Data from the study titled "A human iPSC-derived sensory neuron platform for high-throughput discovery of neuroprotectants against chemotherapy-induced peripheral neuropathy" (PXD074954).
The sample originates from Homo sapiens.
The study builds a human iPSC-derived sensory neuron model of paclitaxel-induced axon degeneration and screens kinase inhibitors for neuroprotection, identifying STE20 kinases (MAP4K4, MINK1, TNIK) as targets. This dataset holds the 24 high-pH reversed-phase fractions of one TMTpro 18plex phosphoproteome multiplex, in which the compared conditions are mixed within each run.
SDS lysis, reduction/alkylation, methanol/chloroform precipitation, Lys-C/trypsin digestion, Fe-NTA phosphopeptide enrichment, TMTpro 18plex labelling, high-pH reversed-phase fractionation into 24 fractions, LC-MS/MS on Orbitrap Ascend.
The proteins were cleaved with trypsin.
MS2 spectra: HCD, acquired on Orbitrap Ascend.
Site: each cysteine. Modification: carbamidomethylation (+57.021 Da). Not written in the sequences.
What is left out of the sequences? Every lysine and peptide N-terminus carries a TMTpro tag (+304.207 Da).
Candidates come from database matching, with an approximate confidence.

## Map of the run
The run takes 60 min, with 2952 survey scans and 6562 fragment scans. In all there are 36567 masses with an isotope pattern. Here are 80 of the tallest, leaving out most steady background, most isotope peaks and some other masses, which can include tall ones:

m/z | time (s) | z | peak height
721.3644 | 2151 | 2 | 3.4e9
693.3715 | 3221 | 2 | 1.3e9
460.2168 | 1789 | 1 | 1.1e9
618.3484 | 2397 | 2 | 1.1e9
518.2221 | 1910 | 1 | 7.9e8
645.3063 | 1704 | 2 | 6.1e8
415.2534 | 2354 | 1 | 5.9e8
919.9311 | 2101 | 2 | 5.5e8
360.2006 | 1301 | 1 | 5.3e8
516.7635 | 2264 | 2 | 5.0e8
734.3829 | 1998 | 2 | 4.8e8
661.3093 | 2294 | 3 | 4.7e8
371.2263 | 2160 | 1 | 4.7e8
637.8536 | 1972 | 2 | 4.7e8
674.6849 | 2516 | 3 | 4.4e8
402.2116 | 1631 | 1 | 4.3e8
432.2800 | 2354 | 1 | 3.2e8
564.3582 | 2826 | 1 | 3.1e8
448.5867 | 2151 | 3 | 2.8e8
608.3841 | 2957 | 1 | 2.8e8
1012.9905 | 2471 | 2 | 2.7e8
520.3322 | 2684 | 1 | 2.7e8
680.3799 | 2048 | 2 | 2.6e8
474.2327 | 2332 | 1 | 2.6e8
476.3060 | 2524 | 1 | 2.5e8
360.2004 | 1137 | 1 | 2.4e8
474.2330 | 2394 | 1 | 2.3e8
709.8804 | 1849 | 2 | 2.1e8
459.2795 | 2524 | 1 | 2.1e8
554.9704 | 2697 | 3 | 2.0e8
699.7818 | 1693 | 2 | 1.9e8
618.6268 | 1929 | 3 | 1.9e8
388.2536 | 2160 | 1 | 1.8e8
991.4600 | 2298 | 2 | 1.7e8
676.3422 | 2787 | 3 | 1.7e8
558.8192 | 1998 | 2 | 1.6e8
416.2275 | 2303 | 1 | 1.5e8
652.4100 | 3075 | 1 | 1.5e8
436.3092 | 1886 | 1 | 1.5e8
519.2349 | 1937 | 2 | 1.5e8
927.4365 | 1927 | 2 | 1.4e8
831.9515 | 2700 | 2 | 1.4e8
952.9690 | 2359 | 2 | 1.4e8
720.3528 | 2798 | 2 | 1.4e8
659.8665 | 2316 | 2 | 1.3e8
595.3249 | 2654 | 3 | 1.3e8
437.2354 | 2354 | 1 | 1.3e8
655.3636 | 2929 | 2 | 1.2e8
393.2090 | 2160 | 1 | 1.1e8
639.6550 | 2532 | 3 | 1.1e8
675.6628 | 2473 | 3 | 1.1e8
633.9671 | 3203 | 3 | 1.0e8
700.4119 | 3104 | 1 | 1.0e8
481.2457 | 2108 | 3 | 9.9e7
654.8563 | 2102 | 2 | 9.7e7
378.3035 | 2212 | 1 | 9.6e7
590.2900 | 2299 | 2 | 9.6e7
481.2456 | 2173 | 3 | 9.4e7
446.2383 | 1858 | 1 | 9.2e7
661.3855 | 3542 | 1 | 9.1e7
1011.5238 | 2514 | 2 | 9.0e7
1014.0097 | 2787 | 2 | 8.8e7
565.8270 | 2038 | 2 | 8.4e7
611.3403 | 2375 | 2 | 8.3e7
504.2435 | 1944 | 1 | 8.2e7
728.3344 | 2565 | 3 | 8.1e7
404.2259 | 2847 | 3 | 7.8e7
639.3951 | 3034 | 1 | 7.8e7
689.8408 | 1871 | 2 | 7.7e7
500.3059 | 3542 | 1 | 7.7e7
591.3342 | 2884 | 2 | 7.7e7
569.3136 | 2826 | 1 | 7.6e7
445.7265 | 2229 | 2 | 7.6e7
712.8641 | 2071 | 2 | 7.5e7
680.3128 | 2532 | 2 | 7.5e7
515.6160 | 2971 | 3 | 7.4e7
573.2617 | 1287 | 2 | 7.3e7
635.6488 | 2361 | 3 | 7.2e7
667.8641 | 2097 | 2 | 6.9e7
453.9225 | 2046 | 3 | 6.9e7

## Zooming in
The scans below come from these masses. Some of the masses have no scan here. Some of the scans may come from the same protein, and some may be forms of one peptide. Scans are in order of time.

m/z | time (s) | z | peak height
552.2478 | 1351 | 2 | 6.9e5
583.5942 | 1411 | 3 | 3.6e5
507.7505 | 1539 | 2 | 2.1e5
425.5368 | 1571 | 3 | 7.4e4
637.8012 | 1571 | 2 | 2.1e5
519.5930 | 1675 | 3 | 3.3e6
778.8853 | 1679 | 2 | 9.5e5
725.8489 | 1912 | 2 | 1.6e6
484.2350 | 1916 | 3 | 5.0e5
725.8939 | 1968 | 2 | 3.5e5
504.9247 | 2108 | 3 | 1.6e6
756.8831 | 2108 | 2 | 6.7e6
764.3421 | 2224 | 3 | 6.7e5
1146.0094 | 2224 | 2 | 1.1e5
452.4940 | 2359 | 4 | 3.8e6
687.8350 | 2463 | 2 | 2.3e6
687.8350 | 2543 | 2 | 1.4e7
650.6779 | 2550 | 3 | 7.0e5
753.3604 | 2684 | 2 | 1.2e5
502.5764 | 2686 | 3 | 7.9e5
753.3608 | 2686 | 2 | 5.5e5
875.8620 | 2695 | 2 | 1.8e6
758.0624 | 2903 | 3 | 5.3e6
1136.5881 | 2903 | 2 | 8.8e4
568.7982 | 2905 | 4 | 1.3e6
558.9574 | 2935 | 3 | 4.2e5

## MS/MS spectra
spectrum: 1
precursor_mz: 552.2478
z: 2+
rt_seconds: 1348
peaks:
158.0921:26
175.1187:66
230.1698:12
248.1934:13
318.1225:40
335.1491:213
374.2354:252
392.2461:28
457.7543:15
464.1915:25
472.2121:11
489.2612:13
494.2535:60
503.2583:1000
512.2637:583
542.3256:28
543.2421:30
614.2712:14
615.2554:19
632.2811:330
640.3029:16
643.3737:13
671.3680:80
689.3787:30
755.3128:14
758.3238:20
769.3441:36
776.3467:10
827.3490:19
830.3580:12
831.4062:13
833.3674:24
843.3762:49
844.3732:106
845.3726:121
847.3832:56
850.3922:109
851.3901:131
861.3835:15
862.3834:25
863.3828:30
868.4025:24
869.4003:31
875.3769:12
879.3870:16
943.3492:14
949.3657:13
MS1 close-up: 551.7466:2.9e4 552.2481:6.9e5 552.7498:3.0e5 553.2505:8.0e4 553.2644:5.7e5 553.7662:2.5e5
Peak annotations: none
What it could be: no confident match

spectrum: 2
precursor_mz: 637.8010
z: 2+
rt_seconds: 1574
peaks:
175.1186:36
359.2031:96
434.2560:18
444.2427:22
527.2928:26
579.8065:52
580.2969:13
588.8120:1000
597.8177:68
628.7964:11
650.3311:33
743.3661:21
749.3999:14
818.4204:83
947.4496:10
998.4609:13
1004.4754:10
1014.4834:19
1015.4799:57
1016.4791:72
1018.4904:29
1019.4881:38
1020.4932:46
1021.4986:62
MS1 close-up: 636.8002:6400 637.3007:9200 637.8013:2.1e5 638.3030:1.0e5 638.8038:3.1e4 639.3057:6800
Peak annotations: y1 at 175.12 | y3 at 359.20 | b1 at 434.26 | b3 at 650.33 | b4 at 749.40 | y5-98 at 527.29 | y7-98 at 743.37 | b5-98 at 818.42 | p-98(2+) at 588.81 | p-18(2+) at 628.80
What it could be: {"ESEVS(ph)PSR": "99%"}

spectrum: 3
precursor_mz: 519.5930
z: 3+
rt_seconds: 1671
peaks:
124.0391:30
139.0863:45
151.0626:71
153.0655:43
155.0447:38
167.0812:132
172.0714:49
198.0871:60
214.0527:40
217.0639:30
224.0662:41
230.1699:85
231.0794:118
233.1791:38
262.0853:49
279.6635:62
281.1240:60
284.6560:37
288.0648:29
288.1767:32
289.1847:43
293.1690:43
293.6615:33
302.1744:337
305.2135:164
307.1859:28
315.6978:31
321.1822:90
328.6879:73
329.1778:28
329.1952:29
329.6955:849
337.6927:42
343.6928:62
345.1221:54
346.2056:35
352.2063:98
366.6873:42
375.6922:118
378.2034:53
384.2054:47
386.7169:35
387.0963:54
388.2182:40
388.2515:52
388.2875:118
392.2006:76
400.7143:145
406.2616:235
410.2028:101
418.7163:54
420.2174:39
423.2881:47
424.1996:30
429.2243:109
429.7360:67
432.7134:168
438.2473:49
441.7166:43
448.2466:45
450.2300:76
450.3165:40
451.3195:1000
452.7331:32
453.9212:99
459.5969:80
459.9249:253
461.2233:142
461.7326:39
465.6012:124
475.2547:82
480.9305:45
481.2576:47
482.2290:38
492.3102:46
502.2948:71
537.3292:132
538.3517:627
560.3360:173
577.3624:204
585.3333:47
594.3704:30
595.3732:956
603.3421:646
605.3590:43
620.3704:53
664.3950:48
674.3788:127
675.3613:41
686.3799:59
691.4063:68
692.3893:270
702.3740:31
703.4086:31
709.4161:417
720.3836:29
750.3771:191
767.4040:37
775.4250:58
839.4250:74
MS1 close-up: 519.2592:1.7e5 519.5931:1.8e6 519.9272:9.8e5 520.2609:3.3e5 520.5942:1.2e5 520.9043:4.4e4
Peak annotations: y1 at 451.32 | y2 at 538.35 | y3 at 595.37 | y4 at 709.42 | b1 at 406.26 | y3-18 at 577.36 | y3-18(2+) at 289.18 | y4-18 at 691.41 | y4-17 at 692.39 | y4-18(2+) at 346.21 | y5-17 at 839.43 | y5-17(2+) at 420.22 | b2-18 at 502.29 | b3-98 at 603.34 | b4-98 at 750.38 | a2 at 492.31 | int NG at 172.07 | int M(ox)N at 262.09 | tag ion at 305.21
What it could be: {"TNT(ph)M(ox)NGSK": "85%", "T(ph)NTM(ox)NGSK": "15%"}

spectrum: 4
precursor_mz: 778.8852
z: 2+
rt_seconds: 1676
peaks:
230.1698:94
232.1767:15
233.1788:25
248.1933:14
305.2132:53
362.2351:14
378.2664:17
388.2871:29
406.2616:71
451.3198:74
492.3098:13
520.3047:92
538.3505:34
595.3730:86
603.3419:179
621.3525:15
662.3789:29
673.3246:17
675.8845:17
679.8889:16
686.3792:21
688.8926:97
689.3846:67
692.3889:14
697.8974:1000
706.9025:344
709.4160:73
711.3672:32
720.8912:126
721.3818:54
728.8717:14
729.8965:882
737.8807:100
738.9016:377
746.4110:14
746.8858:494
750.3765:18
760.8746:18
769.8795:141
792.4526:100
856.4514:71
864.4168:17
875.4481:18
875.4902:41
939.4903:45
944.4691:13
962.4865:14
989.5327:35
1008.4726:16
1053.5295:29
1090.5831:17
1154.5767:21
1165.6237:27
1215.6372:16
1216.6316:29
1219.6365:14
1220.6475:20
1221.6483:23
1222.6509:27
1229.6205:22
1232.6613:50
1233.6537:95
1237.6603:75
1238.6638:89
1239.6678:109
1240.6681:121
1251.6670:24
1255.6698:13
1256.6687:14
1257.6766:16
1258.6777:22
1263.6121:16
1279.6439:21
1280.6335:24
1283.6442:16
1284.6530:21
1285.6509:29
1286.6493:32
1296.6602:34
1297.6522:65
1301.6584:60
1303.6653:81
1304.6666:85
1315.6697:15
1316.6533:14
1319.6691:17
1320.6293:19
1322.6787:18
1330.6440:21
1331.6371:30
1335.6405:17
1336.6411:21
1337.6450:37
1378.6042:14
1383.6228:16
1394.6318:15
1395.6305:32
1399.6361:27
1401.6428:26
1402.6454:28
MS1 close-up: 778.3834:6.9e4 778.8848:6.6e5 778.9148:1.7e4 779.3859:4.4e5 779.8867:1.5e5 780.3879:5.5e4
Same neutral mass as scan 3, in a different charge state and at about the same time. The peaks in common include scan 3's b1, y1, y2, y3 and y4.
Peak annotations: y1 at 451.32 | y2 at 538.35 | y3 at 595.37 | y4 at 709.42 | y5 at 856.45 | b1 at 406.26 | b2 at 520.30 | y4-17 at 692.39 | y5-64 at 792.45 | y6-98 at 939.49 | y7-98 at 1053.53 | b3-98 at 603.34 | b4-98 at 750.38 | b5-98 at 864.42 | b7-98 at 1008.47 | a1 at 378.27 | a2 at 492.31 | a3 at 673.32 | p-98(2+) at 729.90 | p-64(2+) at 746.89 | p-18(2+) at 769.88 | tag ion at 305.21
What it could be: {"TNT(ph)M(ox)NGSK": "99%"}

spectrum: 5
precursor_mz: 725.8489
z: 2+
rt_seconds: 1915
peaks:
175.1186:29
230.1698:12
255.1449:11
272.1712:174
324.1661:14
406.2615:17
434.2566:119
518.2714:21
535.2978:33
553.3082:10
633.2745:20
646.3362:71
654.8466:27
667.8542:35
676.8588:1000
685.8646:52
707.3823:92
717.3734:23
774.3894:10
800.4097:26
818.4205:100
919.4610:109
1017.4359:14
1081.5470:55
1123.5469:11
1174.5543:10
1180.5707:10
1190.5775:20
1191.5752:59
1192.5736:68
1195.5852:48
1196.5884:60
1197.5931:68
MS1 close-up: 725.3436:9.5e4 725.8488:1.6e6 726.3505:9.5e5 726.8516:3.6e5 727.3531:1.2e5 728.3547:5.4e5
Peak annotations: y1 at 175.12 | y2 at 272.17 | y5 at 633.27 | y9 at 1017.44 | b1 at 434.26 | b3 at 646.34 | b4 at 717.37 | b5 at 818.42 | y2-17 at 255.14 | y5-98 at 535.30 | y7-98 at 707.38 | y9-98 at 919.46 | b5-18 at 800.41 | b8-98 at 1081.55 | a1 at 406.26 | p-98(2+) at 676.86
What it could be: {"EPDATPPS(ph)PR": "98%"}

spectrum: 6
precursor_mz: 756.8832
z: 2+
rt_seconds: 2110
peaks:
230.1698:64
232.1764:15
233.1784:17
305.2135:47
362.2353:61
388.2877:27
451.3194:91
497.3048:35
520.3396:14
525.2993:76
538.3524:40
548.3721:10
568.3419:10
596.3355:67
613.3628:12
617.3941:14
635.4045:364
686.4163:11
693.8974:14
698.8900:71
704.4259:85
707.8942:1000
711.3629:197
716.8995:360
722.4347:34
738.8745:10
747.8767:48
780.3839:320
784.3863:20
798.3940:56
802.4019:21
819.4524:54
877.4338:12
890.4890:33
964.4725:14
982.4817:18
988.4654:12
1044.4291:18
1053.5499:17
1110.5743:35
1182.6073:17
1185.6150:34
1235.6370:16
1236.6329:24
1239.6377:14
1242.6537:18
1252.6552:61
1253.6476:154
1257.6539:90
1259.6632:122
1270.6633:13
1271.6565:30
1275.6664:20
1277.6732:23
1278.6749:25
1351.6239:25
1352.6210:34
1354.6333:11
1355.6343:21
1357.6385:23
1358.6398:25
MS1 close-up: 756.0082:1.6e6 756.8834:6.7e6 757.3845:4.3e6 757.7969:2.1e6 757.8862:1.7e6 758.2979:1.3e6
Peak annotations: y1 at 451.32 | y2 at 538.35 | y3 at 635.40 | y4 at 802.40 | y6 at 988.47 | b1 at 362.24 | b2 at 525.30 | b3 at 596.34 | b4 at 711.36 | y2-18 at 520.34 | y3-18 at 617.39 | y4-98 at 704.43 | y4-18 at 784.39 | y5-98 at 819.45 | y6-98 at 890.49 | y7-98 at 1053.55 | b5-98 at 780.38 | b6-98 at 877.43 | b7-98 at 964.47 | b7-18 at 1044.43 | a2 at 497.30 | a3 at 568.34 | p-98(2+) at 707.89 | p-18(2+) at 747.88 | tag ion at 305.21
What it could be: {"GYADS(ph)PSK": "99%"}

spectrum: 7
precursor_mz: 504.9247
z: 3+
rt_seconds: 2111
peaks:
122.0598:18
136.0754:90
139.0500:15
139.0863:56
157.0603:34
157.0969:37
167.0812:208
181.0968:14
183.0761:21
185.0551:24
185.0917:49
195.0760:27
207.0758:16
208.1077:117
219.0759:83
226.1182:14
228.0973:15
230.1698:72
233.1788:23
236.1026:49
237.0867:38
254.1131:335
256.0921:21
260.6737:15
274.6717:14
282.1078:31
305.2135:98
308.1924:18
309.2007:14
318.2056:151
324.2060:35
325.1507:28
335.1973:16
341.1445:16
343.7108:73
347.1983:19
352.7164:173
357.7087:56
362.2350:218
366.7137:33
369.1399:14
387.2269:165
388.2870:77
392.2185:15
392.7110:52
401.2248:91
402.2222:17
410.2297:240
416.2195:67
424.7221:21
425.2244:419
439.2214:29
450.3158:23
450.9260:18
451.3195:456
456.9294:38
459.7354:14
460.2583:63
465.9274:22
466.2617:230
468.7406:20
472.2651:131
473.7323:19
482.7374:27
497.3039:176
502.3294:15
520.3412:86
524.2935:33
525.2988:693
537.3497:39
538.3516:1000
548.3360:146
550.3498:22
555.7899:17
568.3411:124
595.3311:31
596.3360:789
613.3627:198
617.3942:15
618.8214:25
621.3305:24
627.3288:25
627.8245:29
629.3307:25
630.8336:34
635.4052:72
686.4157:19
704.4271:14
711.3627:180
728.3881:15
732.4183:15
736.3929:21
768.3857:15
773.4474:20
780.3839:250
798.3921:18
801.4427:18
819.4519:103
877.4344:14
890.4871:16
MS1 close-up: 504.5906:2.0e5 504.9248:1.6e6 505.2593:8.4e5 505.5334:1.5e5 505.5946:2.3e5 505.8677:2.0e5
The same neutral mass as scan 6, at another charge and at about the same time. Shared peaks include scan 6's b1, b2, b3, b4, y1, y2 and y3.
Peak annotations: y1 at 451.32 | y2 at 538.35 | y3 at 635.41 | y3(2+) at 318.21 | b1 at 362.24 | b2 at 525.30 | b3 at 596.34 | b4 at 711.36 | y2-18 at 520.34 | y2-18(2+) at 260.67 | y3-18 at 617.39 | y3-18(2+) at 309.20 | y4-98 at 704.43 | y4-98(2+) at 352.72 | y5-98 at 819.45 | y5-98(2+) at 410.23 | y6-98 at 890.49 | b5-98 at 780.38 | b6-98 at 877.43 | a2 at 497.30 | a3 at 568.34 | p-98(3+) at 472.27 | int PS-28 at 157.10 | int PS-18 at 167.08 | int PS at 185.09 | imm. Y at 136.08 | tag ion at 305.21
What it could be: {"GYADS(ph)PSK": "99%"}

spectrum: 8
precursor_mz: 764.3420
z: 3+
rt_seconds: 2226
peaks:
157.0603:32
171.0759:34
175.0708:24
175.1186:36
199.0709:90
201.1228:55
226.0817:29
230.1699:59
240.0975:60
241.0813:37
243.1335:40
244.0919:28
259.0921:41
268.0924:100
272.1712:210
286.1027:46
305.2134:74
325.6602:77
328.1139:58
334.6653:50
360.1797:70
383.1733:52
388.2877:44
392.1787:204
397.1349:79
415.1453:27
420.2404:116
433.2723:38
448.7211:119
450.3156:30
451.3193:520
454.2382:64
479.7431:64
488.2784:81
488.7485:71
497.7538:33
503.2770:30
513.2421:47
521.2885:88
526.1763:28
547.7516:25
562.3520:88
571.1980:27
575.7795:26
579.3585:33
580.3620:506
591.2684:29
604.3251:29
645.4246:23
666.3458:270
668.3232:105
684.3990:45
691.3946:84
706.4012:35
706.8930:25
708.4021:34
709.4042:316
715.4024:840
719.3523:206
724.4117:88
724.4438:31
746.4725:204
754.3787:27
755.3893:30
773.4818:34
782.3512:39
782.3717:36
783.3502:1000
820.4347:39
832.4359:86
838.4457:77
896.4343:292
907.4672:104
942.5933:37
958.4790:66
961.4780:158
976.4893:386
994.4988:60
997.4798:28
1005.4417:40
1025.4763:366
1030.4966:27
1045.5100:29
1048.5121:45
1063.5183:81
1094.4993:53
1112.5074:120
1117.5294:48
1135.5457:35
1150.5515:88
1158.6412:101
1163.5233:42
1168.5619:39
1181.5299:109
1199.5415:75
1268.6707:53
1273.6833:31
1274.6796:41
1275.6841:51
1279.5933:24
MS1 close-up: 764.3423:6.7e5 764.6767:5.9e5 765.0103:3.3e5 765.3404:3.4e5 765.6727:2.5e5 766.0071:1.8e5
Peak annotations: y1 at 451.32 | y2 at 580.36 | y3 at 709.40 | y4 at 838.45 | y5 at 1005.44 | b1 at 420.24 | b2 at 521.29 | b3 at 668.32 | b4 at 783.35 | b5 at 896.43 | b6 at 1025.48 | b7 at 1112.51 | b8 at 1199.54 | y2-18 at 562.35 | y3-18 at 691.39 | y4-18 at 820.43 | y5-98 at 907.47 | y5-98(2+) at 454.24 | y6-98 at 994.50 | y6-98(2+) at 497.75 | y8-98 at 1168.56 | b2-18 at 503.28 | b3-64 at 604.33 | b4-64 at 719.35 | b5-64 at 832.44 | b6-64 at 961.48 | b7-64 at 1048.51 | b7-18 at 1094.50 | b8-64 at 1135.55 | b8-18 at 1181.53 | a6 at 997.48 | int SS-18 at 157.06 | int SS at 175.07 | int EE-18 at 241.08 | int LE at 243.13 | int EE at 259.09 | tag ion at 305.21
What it could be: {"DTM(ox)DLESSSS(ph)EEEK": "98%"}

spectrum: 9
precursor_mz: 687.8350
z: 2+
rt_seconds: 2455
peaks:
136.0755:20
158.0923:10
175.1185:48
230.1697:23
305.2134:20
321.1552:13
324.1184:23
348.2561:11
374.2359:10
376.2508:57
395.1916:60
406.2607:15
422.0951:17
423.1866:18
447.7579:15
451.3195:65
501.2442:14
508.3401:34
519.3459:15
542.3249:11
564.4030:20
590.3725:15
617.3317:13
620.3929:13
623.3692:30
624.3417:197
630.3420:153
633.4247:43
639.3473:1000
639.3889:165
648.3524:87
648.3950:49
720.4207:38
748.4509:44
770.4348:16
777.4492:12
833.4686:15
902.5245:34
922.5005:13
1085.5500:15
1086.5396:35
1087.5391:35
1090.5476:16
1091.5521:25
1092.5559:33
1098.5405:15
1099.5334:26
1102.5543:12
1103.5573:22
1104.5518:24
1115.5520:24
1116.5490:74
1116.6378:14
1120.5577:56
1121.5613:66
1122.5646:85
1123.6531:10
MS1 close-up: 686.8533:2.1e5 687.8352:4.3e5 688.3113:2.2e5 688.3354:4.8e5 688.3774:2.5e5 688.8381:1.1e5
Peak annotations: y1 at 175.12 | y3 at 501.24 | b1 at 406.26 | b2 at 519.35 | b3 at 620.39 | y1-17 at 158.09 | y2-17 at 321.16 | imm. Y at 136.08 | tag ion at 305.21
What it could be: {"TITS(ph)SYYR": "45%", "TITSS(ph)YYR": "40%"}

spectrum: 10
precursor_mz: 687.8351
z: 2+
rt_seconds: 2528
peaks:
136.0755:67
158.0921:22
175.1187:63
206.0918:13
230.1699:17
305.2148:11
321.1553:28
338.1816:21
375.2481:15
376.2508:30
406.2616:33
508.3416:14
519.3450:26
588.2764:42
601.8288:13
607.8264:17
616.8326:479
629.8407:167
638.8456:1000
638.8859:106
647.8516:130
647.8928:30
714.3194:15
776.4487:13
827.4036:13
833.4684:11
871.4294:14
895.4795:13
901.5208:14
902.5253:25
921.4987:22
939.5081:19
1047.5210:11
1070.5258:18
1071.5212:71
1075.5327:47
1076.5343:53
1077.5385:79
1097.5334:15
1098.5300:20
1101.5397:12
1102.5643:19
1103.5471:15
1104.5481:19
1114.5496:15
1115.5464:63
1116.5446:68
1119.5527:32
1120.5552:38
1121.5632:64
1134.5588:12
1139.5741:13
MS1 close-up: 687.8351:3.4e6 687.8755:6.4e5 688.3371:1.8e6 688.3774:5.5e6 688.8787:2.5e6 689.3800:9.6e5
Peak annotations: y1 at 175.12 | y2 at 338.18 | y4 at 588.28 | b1 at 406.26 | b2 at 519.35 | y1-17 at 158.09 | y2-17 at 321.16 | y7-98 at 871.43 | b5-98 at 776.45 | b6-98 at 939.51 | b7-98 at 1102.56 | p-98(2+) at 638.85 | imm. Y at 136.08 | tag ion at 305.21
What it could be: {"TITS(ph)SYYR": "70%", "TIT(ph)SSYYR": "25%"}

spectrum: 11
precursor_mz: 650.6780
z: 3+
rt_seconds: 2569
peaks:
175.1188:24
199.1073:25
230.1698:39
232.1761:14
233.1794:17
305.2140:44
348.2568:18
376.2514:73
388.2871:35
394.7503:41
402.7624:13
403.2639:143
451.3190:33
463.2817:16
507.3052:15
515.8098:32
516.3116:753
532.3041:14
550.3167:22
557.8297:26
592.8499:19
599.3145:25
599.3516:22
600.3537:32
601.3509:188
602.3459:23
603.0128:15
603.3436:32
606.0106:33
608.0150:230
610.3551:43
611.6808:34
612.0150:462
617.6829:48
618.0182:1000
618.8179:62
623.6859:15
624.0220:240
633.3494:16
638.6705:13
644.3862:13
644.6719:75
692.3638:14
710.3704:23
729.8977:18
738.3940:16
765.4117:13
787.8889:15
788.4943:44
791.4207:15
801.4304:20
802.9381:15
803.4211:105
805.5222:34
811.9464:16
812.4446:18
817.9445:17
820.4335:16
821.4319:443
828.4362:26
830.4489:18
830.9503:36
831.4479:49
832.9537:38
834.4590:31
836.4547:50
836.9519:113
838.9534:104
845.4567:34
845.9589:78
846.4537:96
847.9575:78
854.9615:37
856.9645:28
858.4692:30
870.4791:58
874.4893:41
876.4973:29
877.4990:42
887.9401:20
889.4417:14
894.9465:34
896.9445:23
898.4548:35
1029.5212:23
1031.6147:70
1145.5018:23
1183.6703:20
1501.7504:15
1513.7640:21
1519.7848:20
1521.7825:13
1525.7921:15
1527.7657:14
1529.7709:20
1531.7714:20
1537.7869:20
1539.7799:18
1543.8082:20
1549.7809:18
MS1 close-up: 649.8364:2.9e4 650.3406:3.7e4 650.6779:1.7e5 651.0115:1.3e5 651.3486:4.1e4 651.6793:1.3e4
Peak annotations: y1 at 451.32 | y4 at 805.52 | y4(2+) at 403.26 | y6 at 1031.61 | y6(2+) at 516.31 | y11(2+) at 787.89 | b1 at 376.25 | b2 at 463.28 | b3 at 550.32 | b5 at 738.39 | b8 at 1145.50 | y4-17 at 788.49 | y4-17(2+) at 394.75 | y6-18(2+) at 507.31 | y7-98(2+) at 557.83 | y8-98(2+) at 601.35 | b3-18 at 532.30 | b4-18 at 633.35 | b6-98 at 821.43 | a1 at 348.26 | p-98(3+) at 618.02 | p-18(3+) at 644.67 | int PT at 199.11 | tag ion at 305.21
What it could be: {"ASSTST(ph)PEPTRK": "98%"}

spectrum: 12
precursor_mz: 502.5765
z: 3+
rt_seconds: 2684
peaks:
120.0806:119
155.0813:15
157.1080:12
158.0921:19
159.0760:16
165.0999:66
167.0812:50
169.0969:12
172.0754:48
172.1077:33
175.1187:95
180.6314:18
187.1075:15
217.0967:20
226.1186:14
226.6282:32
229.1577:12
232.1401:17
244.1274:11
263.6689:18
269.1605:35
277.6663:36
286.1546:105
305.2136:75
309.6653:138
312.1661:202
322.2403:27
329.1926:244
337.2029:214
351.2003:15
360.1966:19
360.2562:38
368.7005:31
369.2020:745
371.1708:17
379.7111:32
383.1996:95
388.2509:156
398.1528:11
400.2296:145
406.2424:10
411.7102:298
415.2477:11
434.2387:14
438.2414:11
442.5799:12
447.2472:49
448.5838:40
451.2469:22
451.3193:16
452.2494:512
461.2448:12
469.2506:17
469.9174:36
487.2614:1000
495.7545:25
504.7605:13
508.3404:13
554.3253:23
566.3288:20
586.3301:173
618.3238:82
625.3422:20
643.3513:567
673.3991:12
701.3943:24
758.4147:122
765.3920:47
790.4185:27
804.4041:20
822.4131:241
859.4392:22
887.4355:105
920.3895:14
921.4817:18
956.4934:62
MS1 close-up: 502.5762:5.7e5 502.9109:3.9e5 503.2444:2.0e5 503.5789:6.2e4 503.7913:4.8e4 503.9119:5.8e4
Peak annotations: y1 at 175.12 | y2 at 232.14 | y3 at 329.19 | y3(2+) at 165.10 | y4 at 400.23 | y5 at 487.26 | y6 at 586.33 | y7 at 643.35 | y8 at 790.42 | b1 at 452.25 | b5 at 920.39 | y1-18 at 157.11 | y1-17 at 158.09 | y3-17 at 312.17 | y4-17 at 383.20 | y5-18 at 469.25 | y7-18 at 625.34 | y9-98 at 859.44 | y10-98 at 956.49 | b3-98 at 618.32 | b4-98 at 765.39 | b5-98 at 822.41 | b6-98 at 921.48 | p-98(3+) at 469.92 | int PG at 155.08 | int SA at 159.08 | int AP at 169.10 | int VS at 187.11 | int APG at 226.12 | int GVS at 244.13 | imm. F at 120.08 | tag ion at 305.21
What it could be: {"M(ox)PS(ph)FGVSAPGR": "99%"}

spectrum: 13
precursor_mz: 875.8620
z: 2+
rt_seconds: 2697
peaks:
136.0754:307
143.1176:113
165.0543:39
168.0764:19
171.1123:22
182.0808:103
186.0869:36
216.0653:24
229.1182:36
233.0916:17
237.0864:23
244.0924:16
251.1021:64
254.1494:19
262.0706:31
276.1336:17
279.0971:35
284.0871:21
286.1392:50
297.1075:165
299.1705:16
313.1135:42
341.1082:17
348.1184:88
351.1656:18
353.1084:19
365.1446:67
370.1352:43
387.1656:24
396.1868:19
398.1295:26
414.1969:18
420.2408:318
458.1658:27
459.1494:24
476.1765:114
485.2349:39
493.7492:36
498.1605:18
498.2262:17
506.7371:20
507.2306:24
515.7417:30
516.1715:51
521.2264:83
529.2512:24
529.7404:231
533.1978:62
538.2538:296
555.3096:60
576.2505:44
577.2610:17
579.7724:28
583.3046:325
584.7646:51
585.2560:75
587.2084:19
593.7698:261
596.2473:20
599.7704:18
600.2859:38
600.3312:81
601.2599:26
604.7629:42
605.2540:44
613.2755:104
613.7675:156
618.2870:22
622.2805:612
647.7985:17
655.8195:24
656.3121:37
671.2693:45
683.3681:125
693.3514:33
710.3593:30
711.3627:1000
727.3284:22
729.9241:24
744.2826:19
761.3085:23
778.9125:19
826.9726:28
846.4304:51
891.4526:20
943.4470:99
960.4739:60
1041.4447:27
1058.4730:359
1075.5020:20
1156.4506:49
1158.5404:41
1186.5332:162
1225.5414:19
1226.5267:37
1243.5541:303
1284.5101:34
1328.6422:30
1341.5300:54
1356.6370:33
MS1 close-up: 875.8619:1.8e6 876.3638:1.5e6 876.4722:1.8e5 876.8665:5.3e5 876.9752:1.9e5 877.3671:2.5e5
Peak annotations: y1 at 182.08 | y2 at 297.11 | b1 at 420.24 | b2 at 583.30 | b3 at 711.36 | b6 at 1156.45 | b7 at 1284.51 | b8 at 1341.53 | y2-18 at 279.10 | y5-18 at 577.26 | b3-18 at 693.35 | b5-98 at 943.45 | b6-98 at 1058.47 | b7-98 at 1186.53 | b8-98 at 1243.55 | b9-98 at 1356.64 | a2 at 555.31 | a3 at 683.37 | int GI-28 at 143.12 | int GI at 171.11 | int QG at 186.09 | int ID at 229.12 | int DQ at 244.09 | int GID at 286.14 | int QGI at 299.17 | int DQGI at 414.20 | imm. Y at 136.08
What it could be: {"DYQYS(ph)DQGIDY": "99%"}

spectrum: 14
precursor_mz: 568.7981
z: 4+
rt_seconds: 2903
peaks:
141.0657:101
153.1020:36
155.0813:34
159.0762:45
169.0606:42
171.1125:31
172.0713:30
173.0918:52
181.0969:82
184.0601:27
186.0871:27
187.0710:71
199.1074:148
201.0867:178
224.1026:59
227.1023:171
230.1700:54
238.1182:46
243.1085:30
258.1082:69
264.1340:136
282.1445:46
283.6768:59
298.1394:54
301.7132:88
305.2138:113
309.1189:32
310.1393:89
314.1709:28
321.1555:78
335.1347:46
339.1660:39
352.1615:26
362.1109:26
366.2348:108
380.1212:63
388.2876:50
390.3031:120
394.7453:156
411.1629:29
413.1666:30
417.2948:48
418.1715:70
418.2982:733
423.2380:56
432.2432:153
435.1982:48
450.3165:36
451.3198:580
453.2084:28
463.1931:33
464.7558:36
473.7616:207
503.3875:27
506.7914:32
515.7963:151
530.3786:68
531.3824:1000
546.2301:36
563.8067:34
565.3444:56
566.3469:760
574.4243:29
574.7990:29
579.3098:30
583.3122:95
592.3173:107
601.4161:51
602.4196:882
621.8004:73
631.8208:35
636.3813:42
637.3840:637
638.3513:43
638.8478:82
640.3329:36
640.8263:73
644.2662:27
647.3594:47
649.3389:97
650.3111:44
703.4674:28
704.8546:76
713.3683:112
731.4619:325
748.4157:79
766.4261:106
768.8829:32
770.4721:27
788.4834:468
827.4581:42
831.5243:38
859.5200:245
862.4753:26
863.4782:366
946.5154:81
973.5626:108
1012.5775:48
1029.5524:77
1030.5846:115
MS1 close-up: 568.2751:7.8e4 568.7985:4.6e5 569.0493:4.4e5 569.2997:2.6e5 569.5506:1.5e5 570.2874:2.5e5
Peak annotations: y1 at 451.32 | y2 at 566.35 | y2(2+) at 283.68 | y3 at 637.38 | y4 at 766.43 | y5 at 863.48 | y5(2+) at 432.24 | y8(2+) at 621.80 | y9(2+) at 650.31 | b1 at 418.30 | b2 at 531.38 | b3 at 602.42 | b4 at 731.46 | b5 at 788.48 | b6 at 859.52 | b7 at 973.56 | b8 at 1030.58 | y4-18 at 748.42 | y5-18(2+) at 423.24 | y6-98 at 946.52 | y6-98(2+) at 473.76 | b5-18 at 770.47 | b8-18 at 1012.58 | a1 at 390.30 | a2 at 503.39 | a3 at 574.42 | a4 at 703.47 | a6 at 831.52 | int GP at 155.08 | int EG-28 at 159.08 | int EG-18 at 169.06 | int PT-28 at 171.11 | int NG at 172.07 | int AE-28 at 173.09 | int PT-18 at 181.10 | int AN at 186.09 | int EG at 187.07 | int PT at 199.11 | int AE at 201.09 | int PE at 227.10 | int GAN at 243.11 | int AEG at 258.11 | int PEA at 298.14 | int IAE at 314.17 | int PTT(ph)-18 at 362.11 | int PTT(ph) at 380.12 | int PEAD at 413.17 | tag ion at 305.21
What it could be: {"IIAEGANGPTT(ph)PEADK": "98%"}

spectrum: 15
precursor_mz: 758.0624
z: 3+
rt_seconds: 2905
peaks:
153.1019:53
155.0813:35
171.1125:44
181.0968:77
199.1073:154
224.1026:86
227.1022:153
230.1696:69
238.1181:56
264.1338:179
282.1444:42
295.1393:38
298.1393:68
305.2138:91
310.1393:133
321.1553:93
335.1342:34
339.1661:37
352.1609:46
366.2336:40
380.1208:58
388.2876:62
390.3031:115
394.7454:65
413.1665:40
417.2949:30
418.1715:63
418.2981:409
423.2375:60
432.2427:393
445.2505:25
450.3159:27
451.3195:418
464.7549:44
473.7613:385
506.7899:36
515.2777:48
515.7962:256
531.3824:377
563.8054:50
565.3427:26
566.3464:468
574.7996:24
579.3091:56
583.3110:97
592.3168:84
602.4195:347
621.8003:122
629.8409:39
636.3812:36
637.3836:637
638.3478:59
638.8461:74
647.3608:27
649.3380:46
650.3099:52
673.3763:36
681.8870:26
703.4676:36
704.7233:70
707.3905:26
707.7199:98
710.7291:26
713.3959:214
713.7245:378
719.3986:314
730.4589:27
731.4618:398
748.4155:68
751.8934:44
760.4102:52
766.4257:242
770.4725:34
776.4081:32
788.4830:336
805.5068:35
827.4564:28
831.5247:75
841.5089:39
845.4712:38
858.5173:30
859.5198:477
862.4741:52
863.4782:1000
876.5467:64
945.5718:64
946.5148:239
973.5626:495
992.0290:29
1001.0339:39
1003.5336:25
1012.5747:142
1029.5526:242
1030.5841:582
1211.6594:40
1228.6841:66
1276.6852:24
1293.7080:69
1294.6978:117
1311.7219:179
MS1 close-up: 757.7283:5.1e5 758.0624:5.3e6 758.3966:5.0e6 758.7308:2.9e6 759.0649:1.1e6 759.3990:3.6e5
Same neutral mass as scan 14, at another charge and at about the same time. The peaks in common include scan 14's y1, y2, y3, y4, y5, y5(2+), y8(2+) and y9(2+).
Peak annotations: y1 at 451.32 | y2 at 566.35 | y3 at 637.38 | y4 at 766.43 | y5 at 863.48 | y5(2+) at 432.24 | y8(2+) at 621.80 | y9(2+) at 650.31 | b1 at 418.30 | b2 at 531.38 | b3 at 602.42 | b4 at 731.46 | b5 at 788.48 | b6 at 859.52 | b7 at 973.56 | b8 at 1030.58 | b10 at 1228.68 | y4-18 at 748.42 | y5-18 at 845.47 | y5-18(2+) at 423.24 | y6-98 at 946.51 | y6-98(2+) at 473.76 | b5-18 at 770.47 | b6-18 at 841.51 | b8-18 at 1012.57 | b10-17 at 1211.66 | b11-98 at 1311.72 | a1 at 390.30 | a4 at 703.47 | a6 at 831.52 | a7 at 945.57 | int GP at 155.08 | int PT-28 at 171.11 | int PT-18 at 181.10 | int PT at 199.11 | int PE at 227.10 | int PEA at 298.14 | int PTT(ph) at 380.12 | int PEAD at 413.17 | tag ion at 305.21
What it could be: {"IIAEGANGPTT(ph)PEADK": "99%"}

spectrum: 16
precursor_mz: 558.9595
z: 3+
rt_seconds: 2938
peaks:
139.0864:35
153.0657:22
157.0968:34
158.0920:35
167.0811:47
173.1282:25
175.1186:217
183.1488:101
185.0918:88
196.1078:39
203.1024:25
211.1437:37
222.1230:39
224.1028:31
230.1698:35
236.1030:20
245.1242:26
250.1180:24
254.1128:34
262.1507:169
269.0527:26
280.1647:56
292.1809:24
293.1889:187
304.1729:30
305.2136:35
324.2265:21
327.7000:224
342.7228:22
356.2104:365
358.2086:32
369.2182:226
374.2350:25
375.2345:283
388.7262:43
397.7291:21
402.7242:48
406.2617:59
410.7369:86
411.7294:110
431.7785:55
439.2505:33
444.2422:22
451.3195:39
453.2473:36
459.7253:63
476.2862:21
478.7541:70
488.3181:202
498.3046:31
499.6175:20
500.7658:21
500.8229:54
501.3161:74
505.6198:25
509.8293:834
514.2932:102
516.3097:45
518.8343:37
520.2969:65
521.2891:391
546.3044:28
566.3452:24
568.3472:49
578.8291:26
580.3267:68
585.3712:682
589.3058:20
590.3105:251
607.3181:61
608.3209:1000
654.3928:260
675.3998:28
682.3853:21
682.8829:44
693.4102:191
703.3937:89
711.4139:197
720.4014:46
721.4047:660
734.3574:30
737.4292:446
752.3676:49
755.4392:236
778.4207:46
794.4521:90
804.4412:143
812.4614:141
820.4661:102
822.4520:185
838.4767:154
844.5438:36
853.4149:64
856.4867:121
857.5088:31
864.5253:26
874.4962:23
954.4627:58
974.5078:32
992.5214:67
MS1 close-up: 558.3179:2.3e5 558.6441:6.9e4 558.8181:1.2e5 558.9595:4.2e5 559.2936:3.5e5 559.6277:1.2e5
Peak annotations: y1 at 175.12 | y2 at 262.15 | y3 at 375.23 | y4 at 488.32 | y5 at 585.37 | y5(2+) at 293.19 | y6 at 752.37 | y7 at 853.41 | y8 at 954.46 | b1 at 406.26 | b2 at 521.29 | b3 at 608.32 | b4 at 721.40 | b5 at 822.45 | y1-17 at 158.09 | y2-17 at 245.12 | y3-17 at 358.21 | y5-17 at 568.35 | y6-98 at 654.39 | y6-18 at 734.36 | y6-98(2+) at 327.70 | y7-98 at 755.44 | y8-98 at 856.49 | b3-18 at 590.31 | b4-18 at 703.39 | b5-18 at 804.44 | b7-98 at 992.52 | a3 at 580.33 | a4 at 693.41 | a5 at 794.45 | int PI-28 at 183.15 | int TT-18 at 185.09 | int TT at 203.10 | int PI at 211.14 | int TS(ph) at 269.05 | int PIL at 324.23 | tag ion at 305.21
What it could be: {"TDSLTTS(ph)PILSR": "99%"}

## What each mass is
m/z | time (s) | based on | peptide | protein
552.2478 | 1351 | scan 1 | not assigned | -
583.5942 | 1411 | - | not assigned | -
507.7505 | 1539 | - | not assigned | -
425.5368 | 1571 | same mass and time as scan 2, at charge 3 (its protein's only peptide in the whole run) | ESEVS(ph)PSR | SDCCAG8 (rests on one peptide)
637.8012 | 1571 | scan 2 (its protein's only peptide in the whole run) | ESEVS(ph)PSR | SDCCAG8 (rests on one peptide)
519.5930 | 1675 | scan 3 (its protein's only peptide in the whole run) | TNT(ph)M(ox)NGSK (site uncertain) | ENAH (rests on one peptide)
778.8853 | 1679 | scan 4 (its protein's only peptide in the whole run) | TNT(ph)M(ox)NGSK | ENAH (rests on one peptide)
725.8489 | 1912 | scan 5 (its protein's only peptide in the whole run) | EPDATPPS(ph)PR | ERCC5 (rests on one peptide)
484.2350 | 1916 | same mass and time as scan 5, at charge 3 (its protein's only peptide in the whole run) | EPDATPPS(ph)PR | ERCC5 (rests on one peptide)
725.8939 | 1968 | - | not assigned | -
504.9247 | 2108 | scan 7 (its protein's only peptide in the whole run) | GYADS(ph)PSK | CAP1 (rests on one peptide)
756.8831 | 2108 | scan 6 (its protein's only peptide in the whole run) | GYADS(ph)PSK | CAP1 (rests on one peptide)
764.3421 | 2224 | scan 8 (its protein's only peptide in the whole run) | DTM(ox)DLESSSS(ph)EEEK | MIA3 (rests on one peptide)
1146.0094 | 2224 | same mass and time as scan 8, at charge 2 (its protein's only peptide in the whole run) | DTM(ox)DLESSSS(ph)EEEK | MIA3 (rests on one peptide)
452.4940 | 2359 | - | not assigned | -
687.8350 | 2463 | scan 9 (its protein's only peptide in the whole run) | TITS(ph)SYYR (site uncertain) | RAB1A (or a close relative) (rests on one peptide)
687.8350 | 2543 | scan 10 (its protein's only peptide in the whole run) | TITS(ph)SYYR (site uncertain) | RAB1A (or a close relative) (rests on one peptide)
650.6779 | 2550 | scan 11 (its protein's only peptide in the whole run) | ASSTST(ph)PEPTRK | ENAH (rests on one peptide)
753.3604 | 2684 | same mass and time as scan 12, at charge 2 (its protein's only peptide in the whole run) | M(ox)PS(ph)FGVSAPGR | AHNAK2 (rests on one peptide)
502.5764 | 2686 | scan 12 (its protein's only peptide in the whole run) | M(ox)PS(ph)FGVSAPGR | AHNAK2 (rests on one peptide)
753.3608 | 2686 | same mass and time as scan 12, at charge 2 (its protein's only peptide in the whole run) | M(ox)PS(ph)FGVSAPGR | AHNAK2 (rests on one peptide)
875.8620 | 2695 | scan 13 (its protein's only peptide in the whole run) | DYQYS(ph)DQGIDY | CNN3 (rests on one peptide)
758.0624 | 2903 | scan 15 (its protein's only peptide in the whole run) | IIAEGANGPTT(ph)PEADK | GLUD1 (or a close relative) (rests on one peptide)
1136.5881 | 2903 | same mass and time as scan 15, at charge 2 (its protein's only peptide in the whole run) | IIAEGANGPTT(ph)PEADK | GLUD1 (or a close relative) (rests on one peptide)
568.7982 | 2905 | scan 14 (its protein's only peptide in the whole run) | IIAEGANGPTT(ph)PEADK | GLUD1 (or a close relative) (rests on one peptide)
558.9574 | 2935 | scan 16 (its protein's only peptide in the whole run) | TDSLTTS(ph)PILSR | INTU (rests on one peptide)

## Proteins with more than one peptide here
- Scans 3, 4 and 11: 2 peptides of Protein enabled homolog (ENAH, Q8N8S7). These scans cover residues 484-495 and 500-507 of its 591 residues.